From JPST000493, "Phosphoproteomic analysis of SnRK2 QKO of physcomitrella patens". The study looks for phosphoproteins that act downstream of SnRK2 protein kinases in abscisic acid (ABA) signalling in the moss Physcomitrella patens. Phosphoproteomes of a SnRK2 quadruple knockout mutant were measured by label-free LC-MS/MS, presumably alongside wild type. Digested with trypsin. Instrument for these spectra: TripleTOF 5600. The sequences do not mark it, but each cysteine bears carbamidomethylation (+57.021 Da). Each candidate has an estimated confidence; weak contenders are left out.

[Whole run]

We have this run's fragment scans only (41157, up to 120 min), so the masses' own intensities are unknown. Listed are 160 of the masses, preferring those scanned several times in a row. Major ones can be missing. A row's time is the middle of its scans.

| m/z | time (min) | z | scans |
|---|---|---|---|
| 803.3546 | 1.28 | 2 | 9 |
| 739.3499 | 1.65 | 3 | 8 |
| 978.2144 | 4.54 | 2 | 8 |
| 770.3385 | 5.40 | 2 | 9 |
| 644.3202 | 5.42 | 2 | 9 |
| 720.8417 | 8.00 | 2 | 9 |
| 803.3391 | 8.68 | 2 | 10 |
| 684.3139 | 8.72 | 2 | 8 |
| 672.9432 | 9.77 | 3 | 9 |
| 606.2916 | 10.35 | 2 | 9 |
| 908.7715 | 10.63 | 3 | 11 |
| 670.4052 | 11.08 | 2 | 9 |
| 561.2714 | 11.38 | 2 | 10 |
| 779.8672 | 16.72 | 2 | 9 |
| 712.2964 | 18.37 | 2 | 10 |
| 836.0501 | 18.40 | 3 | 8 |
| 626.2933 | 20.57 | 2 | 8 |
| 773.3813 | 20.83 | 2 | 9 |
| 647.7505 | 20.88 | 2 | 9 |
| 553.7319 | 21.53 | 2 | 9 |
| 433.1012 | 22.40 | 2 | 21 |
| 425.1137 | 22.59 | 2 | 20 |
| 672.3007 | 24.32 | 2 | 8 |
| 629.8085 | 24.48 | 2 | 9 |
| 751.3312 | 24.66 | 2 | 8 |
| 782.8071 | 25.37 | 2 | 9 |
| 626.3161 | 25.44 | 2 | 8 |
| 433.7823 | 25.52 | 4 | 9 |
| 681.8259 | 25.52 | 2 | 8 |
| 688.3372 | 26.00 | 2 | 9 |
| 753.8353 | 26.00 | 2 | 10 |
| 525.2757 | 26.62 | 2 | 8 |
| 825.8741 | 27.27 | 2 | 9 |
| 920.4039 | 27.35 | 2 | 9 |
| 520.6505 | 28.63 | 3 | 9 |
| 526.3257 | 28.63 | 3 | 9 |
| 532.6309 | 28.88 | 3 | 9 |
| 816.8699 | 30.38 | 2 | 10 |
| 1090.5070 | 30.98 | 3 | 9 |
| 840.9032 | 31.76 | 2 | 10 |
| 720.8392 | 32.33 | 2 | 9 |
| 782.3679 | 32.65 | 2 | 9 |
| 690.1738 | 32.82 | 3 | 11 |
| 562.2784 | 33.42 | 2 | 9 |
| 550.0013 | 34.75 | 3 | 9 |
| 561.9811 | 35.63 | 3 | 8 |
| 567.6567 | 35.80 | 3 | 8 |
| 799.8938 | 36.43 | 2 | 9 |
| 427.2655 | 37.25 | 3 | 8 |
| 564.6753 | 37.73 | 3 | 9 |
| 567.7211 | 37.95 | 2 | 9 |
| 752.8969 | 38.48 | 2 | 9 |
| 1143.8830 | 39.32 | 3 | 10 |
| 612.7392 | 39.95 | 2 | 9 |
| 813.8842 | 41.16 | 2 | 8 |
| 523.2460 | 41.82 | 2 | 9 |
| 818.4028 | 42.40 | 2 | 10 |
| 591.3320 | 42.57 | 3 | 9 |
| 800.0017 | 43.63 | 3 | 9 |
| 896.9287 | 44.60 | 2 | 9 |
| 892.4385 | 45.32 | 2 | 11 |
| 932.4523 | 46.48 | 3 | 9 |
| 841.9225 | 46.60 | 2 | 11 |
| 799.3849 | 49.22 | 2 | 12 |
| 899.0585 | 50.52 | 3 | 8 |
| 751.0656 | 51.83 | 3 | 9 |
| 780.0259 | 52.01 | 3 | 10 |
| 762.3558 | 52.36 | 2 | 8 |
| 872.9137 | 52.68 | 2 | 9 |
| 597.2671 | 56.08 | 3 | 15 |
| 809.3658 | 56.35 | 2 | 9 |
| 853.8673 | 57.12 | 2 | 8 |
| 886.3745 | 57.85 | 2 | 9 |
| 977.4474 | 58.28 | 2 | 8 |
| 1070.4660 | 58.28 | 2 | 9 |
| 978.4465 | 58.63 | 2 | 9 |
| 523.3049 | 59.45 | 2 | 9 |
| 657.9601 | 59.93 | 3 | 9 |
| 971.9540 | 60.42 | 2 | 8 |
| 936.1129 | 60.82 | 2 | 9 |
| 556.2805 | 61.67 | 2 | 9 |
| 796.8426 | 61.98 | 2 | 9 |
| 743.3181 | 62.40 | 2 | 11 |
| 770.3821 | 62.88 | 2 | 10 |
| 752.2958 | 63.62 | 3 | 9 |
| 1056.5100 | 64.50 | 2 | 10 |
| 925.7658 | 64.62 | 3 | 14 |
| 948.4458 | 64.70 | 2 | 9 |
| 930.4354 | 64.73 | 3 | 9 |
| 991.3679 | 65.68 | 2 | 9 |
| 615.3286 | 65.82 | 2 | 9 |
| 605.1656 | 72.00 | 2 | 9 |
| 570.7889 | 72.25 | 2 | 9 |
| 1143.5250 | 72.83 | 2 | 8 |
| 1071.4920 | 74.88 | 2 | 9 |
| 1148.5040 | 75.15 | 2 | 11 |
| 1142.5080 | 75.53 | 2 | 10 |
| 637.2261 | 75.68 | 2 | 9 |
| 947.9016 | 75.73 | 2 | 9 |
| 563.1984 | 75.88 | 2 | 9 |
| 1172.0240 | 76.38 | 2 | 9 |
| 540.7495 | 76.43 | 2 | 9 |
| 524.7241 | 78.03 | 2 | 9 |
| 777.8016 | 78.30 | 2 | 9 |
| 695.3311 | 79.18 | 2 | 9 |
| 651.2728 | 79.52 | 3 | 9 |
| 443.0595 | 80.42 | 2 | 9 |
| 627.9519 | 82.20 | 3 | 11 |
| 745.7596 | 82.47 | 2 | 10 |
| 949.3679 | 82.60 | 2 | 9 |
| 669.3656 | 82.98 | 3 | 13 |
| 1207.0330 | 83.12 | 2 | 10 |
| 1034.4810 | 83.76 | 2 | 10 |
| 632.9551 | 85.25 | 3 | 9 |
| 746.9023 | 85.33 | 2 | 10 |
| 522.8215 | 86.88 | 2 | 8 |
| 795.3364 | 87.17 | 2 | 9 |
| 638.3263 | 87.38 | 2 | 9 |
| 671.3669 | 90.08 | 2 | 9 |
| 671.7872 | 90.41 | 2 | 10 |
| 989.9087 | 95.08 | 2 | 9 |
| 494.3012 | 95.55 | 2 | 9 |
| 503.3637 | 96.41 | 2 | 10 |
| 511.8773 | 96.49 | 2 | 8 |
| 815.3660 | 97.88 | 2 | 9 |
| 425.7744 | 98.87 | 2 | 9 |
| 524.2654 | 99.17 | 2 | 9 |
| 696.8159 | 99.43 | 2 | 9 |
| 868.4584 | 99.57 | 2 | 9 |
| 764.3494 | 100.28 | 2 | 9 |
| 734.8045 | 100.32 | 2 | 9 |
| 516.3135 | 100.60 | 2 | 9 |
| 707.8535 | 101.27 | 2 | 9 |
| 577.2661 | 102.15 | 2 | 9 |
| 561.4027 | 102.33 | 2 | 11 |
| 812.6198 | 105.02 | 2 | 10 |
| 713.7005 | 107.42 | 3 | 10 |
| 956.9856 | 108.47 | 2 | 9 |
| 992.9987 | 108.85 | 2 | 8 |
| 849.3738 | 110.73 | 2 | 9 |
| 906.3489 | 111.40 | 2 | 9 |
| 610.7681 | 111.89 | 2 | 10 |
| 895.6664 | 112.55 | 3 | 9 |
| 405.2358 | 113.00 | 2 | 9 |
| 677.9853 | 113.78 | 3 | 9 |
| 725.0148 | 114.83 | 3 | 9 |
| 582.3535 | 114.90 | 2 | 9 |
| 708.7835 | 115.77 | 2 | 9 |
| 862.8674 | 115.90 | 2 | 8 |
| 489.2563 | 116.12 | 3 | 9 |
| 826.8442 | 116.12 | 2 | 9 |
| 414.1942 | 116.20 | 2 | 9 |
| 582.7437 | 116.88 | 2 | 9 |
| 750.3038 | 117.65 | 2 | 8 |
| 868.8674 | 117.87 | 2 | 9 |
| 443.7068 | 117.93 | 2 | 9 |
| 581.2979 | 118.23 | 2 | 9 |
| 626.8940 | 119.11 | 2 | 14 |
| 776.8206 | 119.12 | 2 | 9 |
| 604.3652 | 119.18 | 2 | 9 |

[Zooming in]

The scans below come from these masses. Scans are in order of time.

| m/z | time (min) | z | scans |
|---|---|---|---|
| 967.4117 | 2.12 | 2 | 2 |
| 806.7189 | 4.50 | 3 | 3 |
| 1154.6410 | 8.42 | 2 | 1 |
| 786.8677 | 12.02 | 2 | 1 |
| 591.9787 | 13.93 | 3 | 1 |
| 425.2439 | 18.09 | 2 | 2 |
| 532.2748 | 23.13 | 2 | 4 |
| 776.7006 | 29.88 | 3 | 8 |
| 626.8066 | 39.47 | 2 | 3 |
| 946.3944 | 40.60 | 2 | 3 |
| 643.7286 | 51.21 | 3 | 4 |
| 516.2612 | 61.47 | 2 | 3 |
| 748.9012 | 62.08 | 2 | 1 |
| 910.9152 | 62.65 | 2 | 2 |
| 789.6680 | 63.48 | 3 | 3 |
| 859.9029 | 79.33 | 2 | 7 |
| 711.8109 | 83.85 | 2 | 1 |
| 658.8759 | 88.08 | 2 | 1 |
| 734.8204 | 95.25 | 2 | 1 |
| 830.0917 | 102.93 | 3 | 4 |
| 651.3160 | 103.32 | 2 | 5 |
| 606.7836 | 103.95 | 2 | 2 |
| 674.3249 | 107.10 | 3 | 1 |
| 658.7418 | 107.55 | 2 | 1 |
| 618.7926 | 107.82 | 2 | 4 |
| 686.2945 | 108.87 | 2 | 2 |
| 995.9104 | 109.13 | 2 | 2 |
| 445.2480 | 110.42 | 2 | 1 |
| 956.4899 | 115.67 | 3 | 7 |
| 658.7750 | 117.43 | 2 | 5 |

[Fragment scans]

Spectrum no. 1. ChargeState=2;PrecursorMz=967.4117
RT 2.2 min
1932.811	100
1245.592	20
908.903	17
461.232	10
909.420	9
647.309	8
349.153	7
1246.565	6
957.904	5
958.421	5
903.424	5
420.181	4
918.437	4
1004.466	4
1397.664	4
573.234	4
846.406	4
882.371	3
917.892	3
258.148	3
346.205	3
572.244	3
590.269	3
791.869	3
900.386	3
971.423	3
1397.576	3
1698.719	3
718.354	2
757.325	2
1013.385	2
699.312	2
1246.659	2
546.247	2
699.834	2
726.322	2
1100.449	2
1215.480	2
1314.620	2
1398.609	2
Hits: {"AYNATS(ph)PGSTGQAWDAQK as its M+1 isotope": "90%", "AYNAT(ph)SPGSTGQAWDAQK as its M+1 isotope": "5%"}
Positional isomers that this scan does not fully resolve.
Matched peaks under the best match: precursor 1932.811, y12 1245.592, y4 461.232, y5 647.309, b3 349.153, precursor-H2O++ 957.904, y8 903.424, b4 420.181, y9 1004.466, y7 846.406, y2-NH3 258.148, y3 346.205, y16 1698.719, y6 718.354, y14++ 757.325, y10++ 546.247, b12 1215.480, y13-H3PO4 1314.620

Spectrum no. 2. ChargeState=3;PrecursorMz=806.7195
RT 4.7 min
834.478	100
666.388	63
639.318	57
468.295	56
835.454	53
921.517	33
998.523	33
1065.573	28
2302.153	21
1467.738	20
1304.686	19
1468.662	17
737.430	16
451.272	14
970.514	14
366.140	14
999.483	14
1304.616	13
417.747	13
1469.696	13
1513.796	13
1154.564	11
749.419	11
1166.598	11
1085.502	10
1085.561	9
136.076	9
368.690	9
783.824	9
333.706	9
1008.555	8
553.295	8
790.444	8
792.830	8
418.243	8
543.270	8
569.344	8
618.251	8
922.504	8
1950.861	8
Hits: {"RPSPSNPVYSS(ph)TGSSPAPTPPVR": "60%", "RPSPSNPVYSST(ph)GSSPAPTPPVR": "20%", "RPSPSNPVYS(ph)STGSSPAPTPPVR": "15%"}
Positional isomers that this scan does not fully resolve.
Matched peaks under the best match: y8 834.478, y6 666.388, b6 639.318, y4 468.295, b8 835.454, y9 921.517, b9 998.523, y11 1065.573, y7 737.430, y4-NH3 451.272, a9 970.514, y8++ 417.747, b11-H3PO4 1154.564, y12 1166.598, imm Y 136.076, b7++ 368.690, b15-H2O++ 783.824, y6++ 333.706, y10 1008.555, b15++ 792.830, b10++ 543.270, y5 569.344, b11-NH3++ 618.251, b19 1950.861

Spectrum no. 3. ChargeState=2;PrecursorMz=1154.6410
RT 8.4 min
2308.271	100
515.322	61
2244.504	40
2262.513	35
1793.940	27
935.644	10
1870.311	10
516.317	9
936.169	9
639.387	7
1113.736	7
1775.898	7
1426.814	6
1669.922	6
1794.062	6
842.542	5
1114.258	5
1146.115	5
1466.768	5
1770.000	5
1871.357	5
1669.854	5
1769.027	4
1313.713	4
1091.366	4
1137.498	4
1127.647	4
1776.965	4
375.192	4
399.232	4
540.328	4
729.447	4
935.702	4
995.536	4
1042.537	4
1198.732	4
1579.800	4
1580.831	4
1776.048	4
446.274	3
Hits: {"AANGIIVGDALDAGDIITIPVATK": "90%"}
Matched peaks: precursor 2308.271, y5 515.322, b19 1793.940, b7 639.387, y14 1426.814, y17 1669.922, y8 842.542, precursor-NH3++ 1146.115, b16 1466.768, y13 1313.713, y11 1127.647, b19-NH3 1776.965, y7 729.447, b11 995.536

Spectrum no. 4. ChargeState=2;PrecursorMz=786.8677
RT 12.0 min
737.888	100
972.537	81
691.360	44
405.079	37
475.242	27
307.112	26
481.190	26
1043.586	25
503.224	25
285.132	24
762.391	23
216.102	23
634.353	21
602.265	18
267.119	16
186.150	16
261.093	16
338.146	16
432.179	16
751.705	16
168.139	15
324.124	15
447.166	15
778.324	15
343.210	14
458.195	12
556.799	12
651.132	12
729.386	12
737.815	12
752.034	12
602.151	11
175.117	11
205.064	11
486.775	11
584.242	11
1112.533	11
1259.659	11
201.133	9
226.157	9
Hits: {"NTFS(ph)APLAGPHGPAR": "98%"}
Matched peaks: precursor-H3PO4++ 737.888, y10 972.537, y7 691.360, y11 1043.586, b5-H3PO4 503.224, y8 762.391, b2 216.102, y6 634.353, y3 343.210, y12-H3PO4++ 556.799, y1 175.117, y10++ 486.775, y13-H3PO4 1259.659

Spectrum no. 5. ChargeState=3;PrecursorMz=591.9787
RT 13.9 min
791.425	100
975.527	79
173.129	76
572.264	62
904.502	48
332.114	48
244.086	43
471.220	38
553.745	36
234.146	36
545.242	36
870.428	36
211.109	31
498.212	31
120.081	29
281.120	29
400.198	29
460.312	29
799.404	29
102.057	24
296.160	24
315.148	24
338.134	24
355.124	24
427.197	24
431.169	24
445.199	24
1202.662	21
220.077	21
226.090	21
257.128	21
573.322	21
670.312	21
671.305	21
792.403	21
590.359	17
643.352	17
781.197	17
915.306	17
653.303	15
Hits: {"SLDQQVQALSDEILSK": "90%"}
Matched peaks: y7 791.425, y9 975.527, a2 173.129, b5 572.264, y8 904.502, internal DQQV 471.220, y2 234.146, b8 870.428, y4 460.312, b7 799.404, y11 1202.662

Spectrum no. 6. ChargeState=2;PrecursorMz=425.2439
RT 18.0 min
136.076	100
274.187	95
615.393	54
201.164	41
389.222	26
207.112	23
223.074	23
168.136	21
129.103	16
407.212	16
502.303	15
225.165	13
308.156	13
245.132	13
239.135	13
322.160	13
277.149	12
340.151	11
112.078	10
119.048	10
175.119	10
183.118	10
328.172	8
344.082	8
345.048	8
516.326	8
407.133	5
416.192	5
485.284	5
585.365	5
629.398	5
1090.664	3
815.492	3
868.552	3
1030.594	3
Hits: {"AYLIDVR": "98%"}
Matched peaks: imm Y 136.076, y2 274.187, y5 615.393, y3 389.222, a2 207.112, y4 502.303, y1 175.119, y4-NH3 485.284

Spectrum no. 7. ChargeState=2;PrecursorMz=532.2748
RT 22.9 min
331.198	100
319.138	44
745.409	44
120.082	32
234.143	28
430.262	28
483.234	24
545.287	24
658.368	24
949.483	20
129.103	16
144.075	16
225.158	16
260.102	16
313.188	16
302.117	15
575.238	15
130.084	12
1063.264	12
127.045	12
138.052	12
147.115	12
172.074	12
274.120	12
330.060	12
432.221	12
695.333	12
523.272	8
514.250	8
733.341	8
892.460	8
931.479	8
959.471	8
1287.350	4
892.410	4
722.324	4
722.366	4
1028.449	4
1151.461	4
Hits: {"NGFSLDVPSK": "99%"}
Matched peaks: y3 331.198, b3 319.138, y7 745.409, imm F 120.082, y2 234.143, y4 430.262, y5 545.287, y6 658.368, y9 949.483, a2 144.075, y3-H2O 313.188, b3-NH3 302.117, y1-NH3 130.084, y1 147.115, b2 172.074, precursor-H2O++ 523.272, b7 733.341, y8 892.460, y9-H2O 931.479

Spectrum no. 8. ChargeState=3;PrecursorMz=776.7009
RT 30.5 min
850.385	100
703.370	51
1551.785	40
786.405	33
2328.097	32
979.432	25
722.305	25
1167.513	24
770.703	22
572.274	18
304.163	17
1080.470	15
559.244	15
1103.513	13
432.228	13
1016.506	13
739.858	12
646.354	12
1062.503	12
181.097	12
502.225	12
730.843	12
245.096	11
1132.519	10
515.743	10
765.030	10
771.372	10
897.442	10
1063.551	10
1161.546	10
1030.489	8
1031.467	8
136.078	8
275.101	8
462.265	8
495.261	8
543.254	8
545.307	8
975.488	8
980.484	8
Hits: {"M(ox)PSAVGYQPTLSTEM(ox)GTLQER": "99%"}
Matched peaks: b8 850.385, y6 703.370, y7-CH4SO 786.405, y8 979.432, b7 722.305, y10 1167.513, precursor-H2O+++ 770.703, y2 304.163, b6 559.244, y3 432.228, y13++ 739.858, y5 646.354, y9-H2O 1062.503, b2-CH4SO 181.097, b5 502.225, y13-H2O++ 730.843, b2 245.096, b11 1161.546, b10-NH3 1031.467, imm Y 136.078, y4 545.307

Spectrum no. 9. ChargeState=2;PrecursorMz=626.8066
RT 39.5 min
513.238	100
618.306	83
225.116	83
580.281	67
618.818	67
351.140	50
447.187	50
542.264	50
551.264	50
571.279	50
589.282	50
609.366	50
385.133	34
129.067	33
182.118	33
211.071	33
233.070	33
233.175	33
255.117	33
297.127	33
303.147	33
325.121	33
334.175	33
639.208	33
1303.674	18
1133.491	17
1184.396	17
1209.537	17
Hits: no peptide assigned

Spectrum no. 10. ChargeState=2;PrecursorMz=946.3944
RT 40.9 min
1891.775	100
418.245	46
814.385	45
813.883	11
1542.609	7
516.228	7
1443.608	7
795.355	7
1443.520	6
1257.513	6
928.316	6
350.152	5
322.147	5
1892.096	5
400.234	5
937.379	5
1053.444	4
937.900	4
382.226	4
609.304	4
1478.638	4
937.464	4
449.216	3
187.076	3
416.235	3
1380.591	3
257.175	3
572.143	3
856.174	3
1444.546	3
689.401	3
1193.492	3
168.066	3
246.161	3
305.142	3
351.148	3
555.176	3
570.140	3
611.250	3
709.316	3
Hits: {"WYVGEGM(ox)EEGEFSEAR": "75%"}
Matched peaks: precursor 1891.775, y14 1542.609, y7 795.355, y11 1257.513, b2 350.152, precursor-H2O++ 937.379, y9 1053.444, y5 609.304, y14-CH4SO 1478.638, b3 449.216, y2 246.161

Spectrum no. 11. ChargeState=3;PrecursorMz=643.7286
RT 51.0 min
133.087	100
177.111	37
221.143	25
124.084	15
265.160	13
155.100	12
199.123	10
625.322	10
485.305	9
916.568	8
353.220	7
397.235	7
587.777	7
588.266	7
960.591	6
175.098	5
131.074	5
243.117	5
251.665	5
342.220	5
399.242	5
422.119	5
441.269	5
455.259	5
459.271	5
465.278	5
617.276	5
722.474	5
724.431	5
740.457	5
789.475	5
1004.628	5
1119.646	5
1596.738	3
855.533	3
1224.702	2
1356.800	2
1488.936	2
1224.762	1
Hits: unidentified

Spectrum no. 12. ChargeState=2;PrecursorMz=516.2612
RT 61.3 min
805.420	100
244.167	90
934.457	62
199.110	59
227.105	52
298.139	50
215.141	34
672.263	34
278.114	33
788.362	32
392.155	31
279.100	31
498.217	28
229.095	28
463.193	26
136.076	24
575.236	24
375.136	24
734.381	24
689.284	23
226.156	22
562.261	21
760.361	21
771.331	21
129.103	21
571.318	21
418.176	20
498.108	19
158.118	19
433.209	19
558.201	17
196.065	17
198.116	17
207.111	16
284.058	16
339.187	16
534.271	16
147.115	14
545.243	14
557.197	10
Hits: {"PEAYNNVPK": "99%"}
Matched peaks: y7 805.420, y2 244.167, y8 934.457, a2 199.110, b2 227.105, b3 298.139, b6-NH3 672.263, internal YN 278.114, b7 788.362, internal YNN 392.155, internal NN 229.095, internal AYNN 463.193, imm Y 136.076, b5 575.236, y6 734.381, b6 689.284, y2-H2O 226.156, a7 760.361, b7-NH3 771.331, y1-H2O 129.103, y5 571.318, y1 147.115

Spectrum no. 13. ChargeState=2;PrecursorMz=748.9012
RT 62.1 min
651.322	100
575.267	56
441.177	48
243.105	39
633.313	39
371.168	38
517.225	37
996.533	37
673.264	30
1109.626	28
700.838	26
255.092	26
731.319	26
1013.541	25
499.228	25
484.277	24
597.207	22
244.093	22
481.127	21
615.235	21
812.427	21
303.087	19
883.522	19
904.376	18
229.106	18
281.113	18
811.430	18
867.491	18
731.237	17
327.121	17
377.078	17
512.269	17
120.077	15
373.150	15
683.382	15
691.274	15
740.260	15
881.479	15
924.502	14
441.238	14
Hits: {"IGALEPTELAIQQN": "60%"}
Matched peaks: y3-H2O 371.168, y9 1013.541, b5 484.277, y2-NH3 244.093, b8 811.430, b9 924.502

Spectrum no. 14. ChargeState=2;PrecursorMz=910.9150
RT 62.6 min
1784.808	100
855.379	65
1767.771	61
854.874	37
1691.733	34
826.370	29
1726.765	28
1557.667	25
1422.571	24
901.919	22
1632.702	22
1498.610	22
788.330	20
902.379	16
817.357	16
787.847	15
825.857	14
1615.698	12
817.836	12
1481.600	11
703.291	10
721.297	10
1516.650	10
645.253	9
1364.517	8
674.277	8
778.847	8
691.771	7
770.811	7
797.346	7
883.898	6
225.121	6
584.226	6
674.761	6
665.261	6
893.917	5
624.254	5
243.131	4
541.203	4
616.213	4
Hits: none found

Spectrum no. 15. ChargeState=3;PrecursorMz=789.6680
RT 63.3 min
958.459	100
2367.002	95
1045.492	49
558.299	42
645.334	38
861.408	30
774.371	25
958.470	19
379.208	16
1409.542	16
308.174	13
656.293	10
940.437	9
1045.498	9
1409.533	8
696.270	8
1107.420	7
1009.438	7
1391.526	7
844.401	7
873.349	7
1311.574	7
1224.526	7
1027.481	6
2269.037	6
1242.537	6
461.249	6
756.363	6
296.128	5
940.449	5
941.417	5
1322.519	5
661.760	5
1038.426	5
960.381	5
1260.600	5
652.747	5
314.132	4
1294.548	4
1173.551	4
Hits: {"LGHAPS(ph)TESM(ox)SQSPSESPGSAAR": "75%", "LGHAPST(ph)ESM(ox)SQSPSESPGSAAR": "20%"}
Positional isomers that this scan does not fully resolve.
Matched peaks under the best match: y10 958.459, precursor 2367.002, y11 1045.492, y6 558.299, y7 645.334, y9 861.408, y8 774.371, b4 379.208, b13 1409.542, b3 308.174, b13-H3PO4++ 656.293, b13-H2O++ 696.270, b10 1107.420, b10-H3PO4 1009.438, b13-H2O 1391.526, b8 873.349, b13-H3PO4 1311.574, b12-H3PO4 1224.526, y11-H2O 1027.481, y5 461.249, y8-H2O 756.363, y10-H2O 940.449, b12 1322.519, b12++ 661.760, b9 960.381, y13 1260.600, b12-H2O++ 652.747, y12 1173.551

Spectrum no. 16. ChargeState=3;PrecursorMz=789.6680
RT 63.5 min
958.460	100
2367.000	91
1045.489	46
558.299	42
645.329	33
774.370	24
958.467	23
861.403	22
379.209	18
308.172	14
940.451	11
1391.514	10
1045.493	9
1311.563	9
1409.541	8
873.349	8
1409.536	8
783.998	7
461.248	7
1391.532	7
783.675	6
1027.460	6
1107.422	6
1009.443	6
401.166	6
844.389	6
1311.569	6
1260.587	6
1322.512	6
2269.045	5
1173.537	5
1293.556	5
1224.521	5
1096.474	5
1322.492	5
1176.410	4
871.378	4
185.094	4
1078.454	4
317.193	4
Hits: {"LGHAPS(ph)TESM(ox)SQSPSESPGSAAR": "75%", "LGHAPST(ph)ESM(ox)SQSPSESPGSAAR": "20%"}
Positional isomers that this scan does not fully resolve.
Matched peaks under the best match: y10 958.460, precursor 2367.000, y11 1045.489, y6 558.299, y7 645.329, y8 774.370, y9 861.403, b4 379.209, b3 308.172, y10-H2O 940.451, b13-H3PO4 1311.563, b13 1409.541, b8 873.349, precursor-NH3+++ 783.998, y5 461.248, b13-H2O 1391.532, precursor-H2O+++ 783.675, b10 1107.422, b10-H3PO4 1009.443, internal SPSE 401.166, y9-NH3 844.389, y13 1260.587, b12 1322.512, y12 1173.537, b12-H3PO4 1224.521, b11-H3PO4 1096.474, internal SP 185.094, y22-H3PO4++ 1078.454, y3 317.193

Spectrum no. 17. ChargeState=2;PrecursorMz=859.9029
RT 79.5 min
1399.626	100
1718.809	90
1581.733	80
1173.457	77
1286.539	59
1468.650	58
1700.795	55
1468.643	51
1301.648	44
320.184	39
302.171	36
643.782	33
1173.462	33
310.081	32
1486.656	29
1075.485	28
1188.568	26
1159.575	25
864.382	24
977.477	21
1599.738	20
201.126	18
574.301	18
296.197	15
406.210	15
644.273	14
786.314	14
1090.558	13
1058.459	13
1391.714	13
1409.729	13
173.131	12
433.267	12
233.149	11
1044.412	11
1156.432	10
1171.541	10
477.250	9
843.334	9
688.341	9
Hits: {"AGT(ph)PPPANGSNELISLT": "99%"}
Matched peaks: b14 1399.626, precursor 1718.809, b16-H2O 1581.733, b12 1173.457, b13 1286.539, b15-H2O 1468.650, b14-H3PO4 1301.648, y3 320.184, y3-H2O 302.171, b3 310.081, b15 1486.656, b12-H3PO4 1075.485, b13-H3PO4 1188.568, b16 1599.738, b7-H3PO4 574.301, b5-H3PO4 406.210, b8 786.314, y14-H2O 1391.714, y14 1409.729, y4 433.267, y2 233.149, b11 1044.412, b12-NH3 1156.432, b9 843.334, b8-H3PO4 688.341

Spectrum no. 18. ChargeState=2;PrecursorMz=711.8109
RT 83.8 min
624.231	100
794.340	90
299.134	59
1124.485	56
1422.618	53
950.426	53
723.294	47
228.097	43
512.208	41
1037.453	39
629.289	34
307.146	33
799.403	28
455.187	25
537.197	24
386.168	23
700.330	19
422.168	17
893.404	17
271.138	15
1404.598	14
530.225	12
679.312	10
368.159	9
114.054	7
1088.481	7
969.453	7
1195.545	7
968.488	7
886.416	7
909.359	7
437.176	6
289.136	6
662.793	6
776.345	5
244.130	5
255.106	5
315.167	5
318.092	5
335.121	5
Hits: {"(ac)-ANASSGVAVSDDCK": "99%"}
Matched peaks: y5 624.231, y7 794.340, b3 299.134, y11 1124.485, precursor 1422.618, y9 950.426, y6 723.294, b2 228.097, b6-H2O 512.208, y10 1037.453, b7 629.289, y2 307.146, b9 799.403, b5-H2O 455.187, y4 537.197, b4 386.168, b8 700.330, y3 422.168, y8 893.404, a3 271.138, b6 530.225, b4-H2O 368.159, b1 114.054, y12 1195.545, b10 886.416, internal SGV 244.130, internal SGVA 315.167, internal SDD 318.092

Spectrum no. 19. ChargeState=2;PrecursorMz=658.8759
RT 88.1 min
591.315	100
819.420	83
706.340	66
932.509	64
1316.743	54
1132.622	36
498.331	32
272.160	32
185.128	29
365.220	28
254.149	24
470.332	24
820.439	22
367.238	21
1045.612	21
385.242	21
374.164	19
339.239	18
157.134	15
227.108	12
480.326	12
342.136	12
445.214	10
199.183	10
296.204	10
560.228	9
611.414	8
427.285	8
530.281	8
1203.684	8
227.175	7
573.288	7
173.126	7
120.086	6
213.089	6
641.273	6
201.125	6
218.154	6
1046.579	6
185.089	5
Hits: {"LASLLIDPEFAK": "99%"}
Matched peaks: y5 591.315, y7 819.420, y6 706.340, y8 932.509, precursor 1316.743, y10 1132.622, b5 498.331, b3 272.160, b2 185.128, y3 365.220, b3-H2O 254.149, a5 470.332, b4-H2O 367.238, y9 1045.612, b4 385.242, a2 157.134, b5-H2O 480.326, internal LL-CO 199.183, b6 611.414, y11 1203.684, internal LL 227.175, internal DP 213.089, y2-NH3 201.125

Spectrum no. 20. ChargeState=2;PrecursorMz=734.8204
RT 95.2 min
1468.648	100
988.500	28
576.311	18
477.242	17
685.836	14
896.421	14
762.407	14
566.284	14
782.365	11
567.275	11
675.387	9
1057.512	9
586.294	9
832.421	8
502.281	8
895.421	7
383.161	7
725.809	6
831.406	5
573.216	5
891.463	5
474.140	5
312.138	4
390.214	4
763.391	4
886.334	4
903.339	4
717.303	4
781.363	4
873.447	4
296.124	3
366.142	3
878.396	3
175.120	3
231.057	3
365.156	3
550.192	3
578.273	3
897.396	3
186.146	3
Hits: {"AGANS(ph)PESVVSSQR": "90%"}
Matched peaks: precursor 1468.648, y9 988.500, y5 576.311, y4 477.242, precursor-H3PO4++ 685.836, y7 762.407, y6 675.387, y10-H3PO4 1057.512, y11-H3PO4++ 586.294, b5-H3PO4 383.161, precursor-H2O++ 725.809, y8 891.463, y3 390.214, y8-H2O 873.447, y1 175.120

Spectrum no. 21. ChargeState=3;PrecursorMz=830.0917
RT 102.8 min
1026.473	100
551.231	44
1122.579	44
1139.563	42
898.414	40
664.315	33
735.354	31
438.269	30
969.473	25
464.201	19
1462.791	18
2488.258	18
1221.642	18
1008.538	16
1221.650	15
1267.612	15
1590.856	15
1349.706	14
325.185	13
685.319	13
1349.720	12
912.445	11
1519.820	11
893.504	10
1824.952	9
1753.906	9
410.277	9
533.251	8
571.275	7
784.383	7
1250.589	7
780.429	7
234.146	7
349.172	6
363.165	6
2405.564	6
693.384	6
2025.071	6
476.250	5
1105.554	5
Hits: {"LPNLPGTSIDNVQLGAYAISDDSK": "99%"}
Matched peaks: y10 1026.473, y5 551.231, b11 1122.579, y11 1139.563, y8 898.414, y6 664.315, y7 735.354, b4 438.269, y4 464.201, b14 1462.791, precursor 2488.258, b10 1008.538, b12 1221.650, y12 1267.612, b16 1590.856, b13 1349.706, b3 325.185, b15 1519.820, b9 893.504, b18 1824.952, b17 1753.906, a4 410.277, internal PGTSID 571.275, y12-NH3 1250.589, b8 780.429, y2 234.146, y3 349.172, internal GAYA 363.165, b7 693.384, b20 2025.071, b11-NH3 1105.554

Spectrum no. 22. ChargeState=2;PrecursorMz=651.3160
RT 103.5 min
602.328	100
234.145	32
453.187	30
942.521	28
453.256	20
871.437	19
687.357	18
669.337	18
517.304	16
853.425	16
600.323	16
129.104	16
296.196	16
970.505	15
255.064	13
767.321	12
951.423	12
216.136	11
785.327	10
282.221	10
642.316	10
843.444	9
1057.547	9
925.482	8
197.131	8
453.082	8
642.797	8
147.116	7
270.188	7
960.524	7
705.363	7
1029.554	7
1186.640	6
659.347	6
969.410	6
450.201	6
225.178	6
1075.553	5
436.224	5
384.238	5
Hits: {"RLNS(ph)FSPSVSK": "98%"}
Matched peaks: precursor-H3PO4++ 602.328, y2 234.145, b4-H3PO4 453.256, b8-H3PO4 871.437, b6-H3PO4 687.357, y5 517.304, b5-H3PO4 600.323, b9-H3PO4 970.505, b6-H2O 767.321, b8-H2O 951.423, y2-H2O 216.136, b6 785.327, precursor-H2O++ 642.316, b10-H3PO4 1057.547, precursor-NH3++ 642.797, b2 270.188, b8 969.410, b8-H3PO4++ 436.224, b3 384.238

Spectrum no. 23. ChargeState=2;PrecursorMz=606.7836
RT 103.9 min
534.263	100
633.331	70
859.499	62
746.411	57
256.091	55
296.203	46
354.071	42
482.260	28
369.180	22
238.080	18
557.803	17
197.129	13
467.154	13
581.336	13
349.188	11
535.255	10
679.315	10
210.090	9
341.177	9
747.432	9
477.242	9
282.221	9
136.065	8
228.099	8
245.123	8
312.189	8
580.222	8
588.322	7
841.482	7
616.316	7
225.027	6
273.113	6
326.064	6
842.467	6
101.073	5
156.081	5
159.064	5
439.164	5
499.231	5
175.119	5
Hits: {"S(ph)GELLVGQSSR": "99%"}
Matched peaks: y5 534.263, y6 633.331, y8 859.499, y7 746.411, b3-H3PO4 256.091, b3 354.071, b5-H3PO4 482.260, b4-H3PO4 369.180, precursor-H3PO4++ 557.803, b4 467.154, b6-H3PO4 581.336, y3 349.188, b6 679.315, y4 477.242, y2-NH3 245.123, y8-H2O 841.482, b2 225.027, y8-NH3 842.467, y1 175.119

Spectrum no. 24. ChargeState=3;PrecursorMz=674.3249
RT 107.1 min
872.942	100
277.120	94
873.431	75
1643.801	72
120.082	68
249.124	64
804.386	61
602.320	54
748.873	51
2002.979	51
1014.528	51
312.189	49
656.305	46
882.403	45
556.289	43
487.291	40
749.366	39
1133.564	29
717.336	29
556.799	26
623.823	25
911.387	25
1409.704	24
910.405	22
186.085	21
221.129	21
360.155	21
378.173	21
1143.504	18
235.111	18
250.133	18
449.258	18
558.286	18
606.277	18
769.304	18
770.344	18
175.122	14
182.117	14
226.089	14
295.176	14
Hits: unknown

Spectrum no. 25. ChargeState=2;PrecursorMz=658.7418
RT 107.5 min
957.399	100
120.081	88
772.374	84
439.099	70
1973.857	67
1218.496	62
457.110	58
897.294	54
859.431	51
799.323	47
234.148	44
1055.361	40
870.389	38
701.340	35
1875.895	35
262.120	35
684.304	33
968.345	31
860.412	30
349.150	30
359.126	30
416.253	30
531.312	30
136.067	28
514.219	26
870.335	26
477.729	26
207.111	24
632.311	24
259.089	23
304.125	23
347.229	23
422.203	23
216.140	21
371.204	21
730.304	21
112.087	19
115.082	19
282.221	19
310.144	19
Hits: {"GGFSAS(ph)TDS(ph)LSK": "85%", "GGFSAST(ph)DS(ph)LSK": "10%"}
Positional isomers that this scan does not fully resolve.
Matched peaks under the best match: y9-H3PO4 957.399, imm F 120.081, y7 897.294, y7-H3PO4 799.323, y2 234.148, y9 1055.361, b3 262.120, y8 968.345, b4 349.150, y4-H3PO4 416.253, y4 514.219, y3 347.229, y6 730.304

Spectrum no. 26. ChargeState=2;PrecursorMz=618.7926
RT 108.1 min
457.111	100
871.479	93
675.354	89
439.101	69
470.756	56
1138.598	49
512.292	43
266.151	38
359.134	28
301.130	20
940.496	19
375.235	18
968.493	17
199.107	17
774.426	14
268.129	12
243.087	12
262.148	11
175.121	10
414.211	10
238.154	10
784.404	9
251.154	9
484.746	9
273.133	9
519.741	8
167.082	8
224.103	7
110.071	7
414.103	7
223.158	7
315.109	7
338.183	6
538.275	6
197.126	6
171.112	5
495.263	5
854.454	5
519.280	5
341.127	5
Hits: {"TPS(ph)PVYHLSR": "99%"}
Matched peaks: y7 871.479, y5 675.354, y8-H3PO4++ 470.756, y4 512.292, internal YH 301.130, y8-H3PO4 940.496, y3 375.235, b2 199.107, y6 774.426, b3-H3PO4 268.129, y2 262.148, y1 175.121, internal YHL 414.211, internal YH-CO 273.133, y8++ 519.741, imm H 110.071, y5++ 338.183, a2 171.112, y4-NH3 495.263, y7-NH3 854.454, y9-H3PO4++ 519.280

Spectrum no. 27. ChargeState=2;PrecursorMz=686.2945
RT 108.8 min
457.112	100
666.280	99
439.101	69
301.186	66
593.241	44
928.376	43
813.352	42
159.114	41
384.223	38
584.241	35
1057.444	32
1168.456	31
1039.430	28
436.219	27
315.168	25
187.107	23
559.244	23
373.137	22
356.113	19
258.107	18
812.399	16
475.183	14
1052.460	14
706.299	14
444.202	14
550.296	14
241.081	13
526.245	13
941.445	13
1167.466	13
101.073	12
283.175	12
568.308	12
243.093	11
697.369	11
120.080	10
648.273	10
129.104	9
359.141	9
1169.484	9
Hits: {"SVQEDFPST(ph)PGK": "95%"}
Matched peaks: y6 666.280, y3 301.186, y10++ 593.241, y8 928.376, y7 813.352, a2 159.114, y4-H3PO4 384.223, y10-H2O++ 584.241, y9 1057.444, b10 1168.456, y9-H2O 1039.430, b3 315.168, b2 187.107, b5 559.244, internal QED 373.137, internal QE 258.107, b6 706.299, b4 444.202, y10-H2O 1167.466, y3-H2O 283.175, y6-H3PO4 568.308, imm F 120.080, y6-H2O 648.273

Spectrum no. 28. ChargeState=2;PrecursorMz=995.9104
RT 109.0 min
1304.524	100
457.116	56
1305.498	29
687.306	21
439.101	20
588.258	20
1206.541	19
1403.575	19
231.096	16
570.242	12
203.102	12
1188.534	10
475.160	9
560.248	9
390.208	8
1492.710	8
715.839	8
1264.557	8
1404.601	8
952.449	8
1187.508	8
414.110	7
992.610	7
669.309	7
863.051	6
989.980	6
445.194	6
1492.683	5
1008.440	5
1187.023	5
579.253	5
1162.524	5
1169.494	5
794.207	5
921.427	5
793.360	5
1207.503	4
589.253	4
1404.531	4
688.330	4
Hits: {"TEDEIVPSM(ox)DTQES(ph)SVK": "35%", "TEDEIVPSM(ox)DTQESS(ph)VK": "35%", "TEDEIVPS(ph)M(ox)DTQESSVK": "10%", "TEDEIVPSM(ox)DT(ph)QESSVK": "10%"}
Positional isomers that this scan does not fully resolve.
Matched peaks under the best match: y11 1304.524, b6 687.306, b5 588.258, y11-H3PO4 1206.541, y12 1403.575, b2 231.096, b5-H2O 570.242, a2 203.102, b4 475.160, b6-H2O 669.309

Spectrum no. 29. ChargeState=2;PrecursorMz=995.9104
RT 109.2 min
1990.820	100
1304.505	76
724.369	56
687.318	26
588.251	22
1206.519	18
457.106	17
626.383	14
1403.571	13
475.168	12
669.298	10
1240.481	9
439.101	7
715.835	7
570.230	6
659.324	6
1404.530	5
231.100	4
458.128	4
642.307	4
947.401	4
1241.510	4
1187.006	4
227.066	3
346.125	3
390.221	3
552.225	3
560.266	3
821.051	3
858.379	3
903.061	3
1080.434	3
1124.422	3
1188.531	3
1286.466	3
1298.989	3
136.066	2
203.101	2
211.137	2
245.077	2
Hits: {"TEDEIVPSM(ox)DTQESS(ph)VK": "45%", "TEDEIVPSM(ox)DTQES(ph)SVK": "40%"}
Positional isomers that this scan does not fully resolve.
Matched peaks under the best match: precursor 1990.820, y11 1304.505, b6 687.318, b5 588.251, y11-H3PO4 1206.519, y12 1403.571, b4 475.168, a6 659.324, b2 231.100, internal ED-H2O 227.066, b3 346.125, a2 203.101, internal ED 245.077

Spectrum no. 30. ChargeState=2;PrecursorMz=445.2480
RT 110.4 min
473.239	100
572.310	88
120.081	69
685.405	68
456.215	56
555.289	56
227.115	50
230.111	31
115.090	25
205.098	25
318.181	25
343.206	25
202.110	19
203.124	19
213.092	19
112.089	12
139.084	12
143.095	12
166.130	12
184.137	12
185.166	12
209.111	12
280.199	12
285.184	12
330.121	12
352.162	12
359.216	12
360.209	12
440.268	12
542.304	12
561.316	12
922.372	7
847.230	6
Hits: {"GFLVSRPN": "95%"}
Matched peaks: y4 473.239, y5 572.310, imm F 120.081, y6 685.405, y4-NH3 456.215, y5-NH3 555.289, y2 230.111, b2 205.098, b3 318.181, y6++ 343.206

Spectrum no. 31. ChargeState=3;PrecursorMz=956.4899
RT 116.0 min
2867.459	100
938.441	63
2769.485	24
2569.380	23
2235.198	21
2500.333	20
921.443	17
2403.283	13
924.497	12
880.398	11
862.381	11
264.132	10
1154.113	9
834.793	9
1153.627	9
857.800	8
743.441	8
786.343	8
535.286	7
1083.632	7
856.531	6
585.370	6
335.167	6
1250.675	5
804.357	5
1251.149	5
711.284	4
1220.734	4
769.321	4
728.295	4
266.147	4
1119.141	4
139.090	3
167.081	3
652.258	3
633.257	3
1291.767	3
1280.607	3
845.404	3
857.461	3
Hits: {"S(ph)LSPPAPDTLSSITEAHQVISAPSLIR": "60%", "SLS(ph)PPAPDTLSSITEAHQVISAPSLIR": "30%"}
Positional isomers that this scan does not fully resolve.
Matched peaks under the best match: precursor 2867.459, y25-H2O 2569.380, y21 2235.198, y24 2500.333, y23 2403.283, y22++ 1153.627, y7 743.441, b6-H3PO4 535.286, y10 1083.632, y8 856.531, y5 585.370, y24++ 1250.675, y11 1220.734, internal PPA 266.147, b6 633.257, y12 1291.767

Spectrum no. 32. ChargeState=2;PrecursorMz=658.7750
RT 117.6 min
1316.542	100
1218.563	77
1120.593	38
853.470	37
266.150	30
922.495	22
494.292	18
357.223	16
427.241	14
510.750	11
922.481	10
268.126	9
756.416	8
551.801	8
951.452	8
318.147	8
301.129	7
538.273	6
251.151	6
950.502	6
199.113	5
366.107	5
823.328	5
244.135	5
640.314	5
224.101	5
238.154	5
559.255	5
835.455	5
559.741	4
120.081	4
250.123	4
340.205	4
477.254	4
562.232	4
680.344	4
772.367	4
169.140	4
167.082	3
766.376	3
Hits: {"TPS(ph)PVYHLS(ph)R": "85%", "T(ph)PSPVYHLS(ph)R": "5%"}
Positional isomers that this scan does not fully resolve.
Matched peaks under the best match: precursor 1316.542, y7-H3PO4 853.470, y4-H3PO4 494.292, y3-H3PO4 357.223, y7-H3PO4++ 427.241, b3-H3PO4 268.126, y6-H3PO4 756.416, y7 951.452, b3 366.107, y9-H3PO4++ 559.255, b5 562.232

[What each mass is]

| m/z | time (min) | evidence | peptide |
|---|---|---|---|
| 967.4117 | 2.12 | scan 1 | AYNATS(ph)PGSTGQAWDAQK as its M+1 isotope (site uncertain) |
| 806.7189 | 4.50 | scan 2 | RPSPSNPVYSS(ph)TGSSPAPTPPVR (site uncertain) |
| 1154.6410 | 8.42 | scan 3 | AANGIIVGDALDAGDIITIPVATK |
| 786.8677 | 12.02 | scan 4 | NTFS(ph)APLAGPHGPAR |
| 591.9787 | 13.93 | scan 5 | SLDQQVQALSDEILSK |
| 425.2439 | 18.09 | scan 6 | AYLIDVR |
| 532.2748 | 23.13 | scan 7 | NGFSLDVPSK |
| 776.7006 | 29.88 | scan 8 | M(ox)PSAVGYQPTLSTEM(ox)GTLQER |
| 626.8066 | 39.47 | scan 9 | no label |
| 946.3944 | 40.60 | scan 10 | WYVGEGM(ox)EEGEFSEAR (uncertain) |
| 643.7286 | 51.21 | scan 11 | probably an ethoxylated polymer, one of a series 44.026 Da apart in neutral mass |
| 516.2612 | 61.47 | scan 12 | PEAYNNVPK |
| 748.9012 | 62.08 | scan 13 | IGALEPTELAIQQN (uncertain) |
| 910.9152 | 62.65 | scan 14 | no label |
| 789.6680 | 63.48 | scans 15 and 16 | LGHAPS(ph)TESM(ox)SQSPSESPGSAAR (site uncertain) |
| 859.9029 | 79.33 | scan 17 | AGT(ph)PPPANGSNELISLT |
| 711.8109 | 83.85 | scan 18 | (ac)-ANASSGVAVSDDCK |
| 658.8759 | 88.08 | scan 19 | LASLLIDPEFAK |
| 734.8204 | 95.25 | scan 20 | AGANS(ph)PESVVSSQR |
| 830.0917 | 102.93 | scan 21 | LPNLPGTSIDNVQLGAYAISDDSK |
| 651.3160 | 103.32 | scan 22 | RLNS(ph)FSPSVSK |
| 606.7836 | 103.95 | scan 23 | S(ph)GELLVGQSSR |
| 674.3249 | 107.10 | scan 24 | no label |
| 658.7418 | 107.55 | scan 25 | GGFSAS(ph)TDS(ph)LSK (site uncertain) |
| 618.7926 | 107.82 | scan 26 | TPS(ph)PVYHLSR |
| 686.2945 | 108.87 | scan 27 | SVQEDFPST(ph)PGK |
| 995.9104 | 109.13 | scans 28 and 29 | TEDEIVPSM(ox)DTQESS(ph)VK (only a guess) |
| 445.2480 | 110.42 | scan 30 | GFLVSRPN |
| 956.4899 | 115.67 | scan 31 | S(ph)LSPPAPDTLSSITEAHQVISAPSLIR (site uncertain) |
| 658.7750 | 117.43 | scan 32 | TPS(ph)PVYHLS(ph)R (site uncertain) |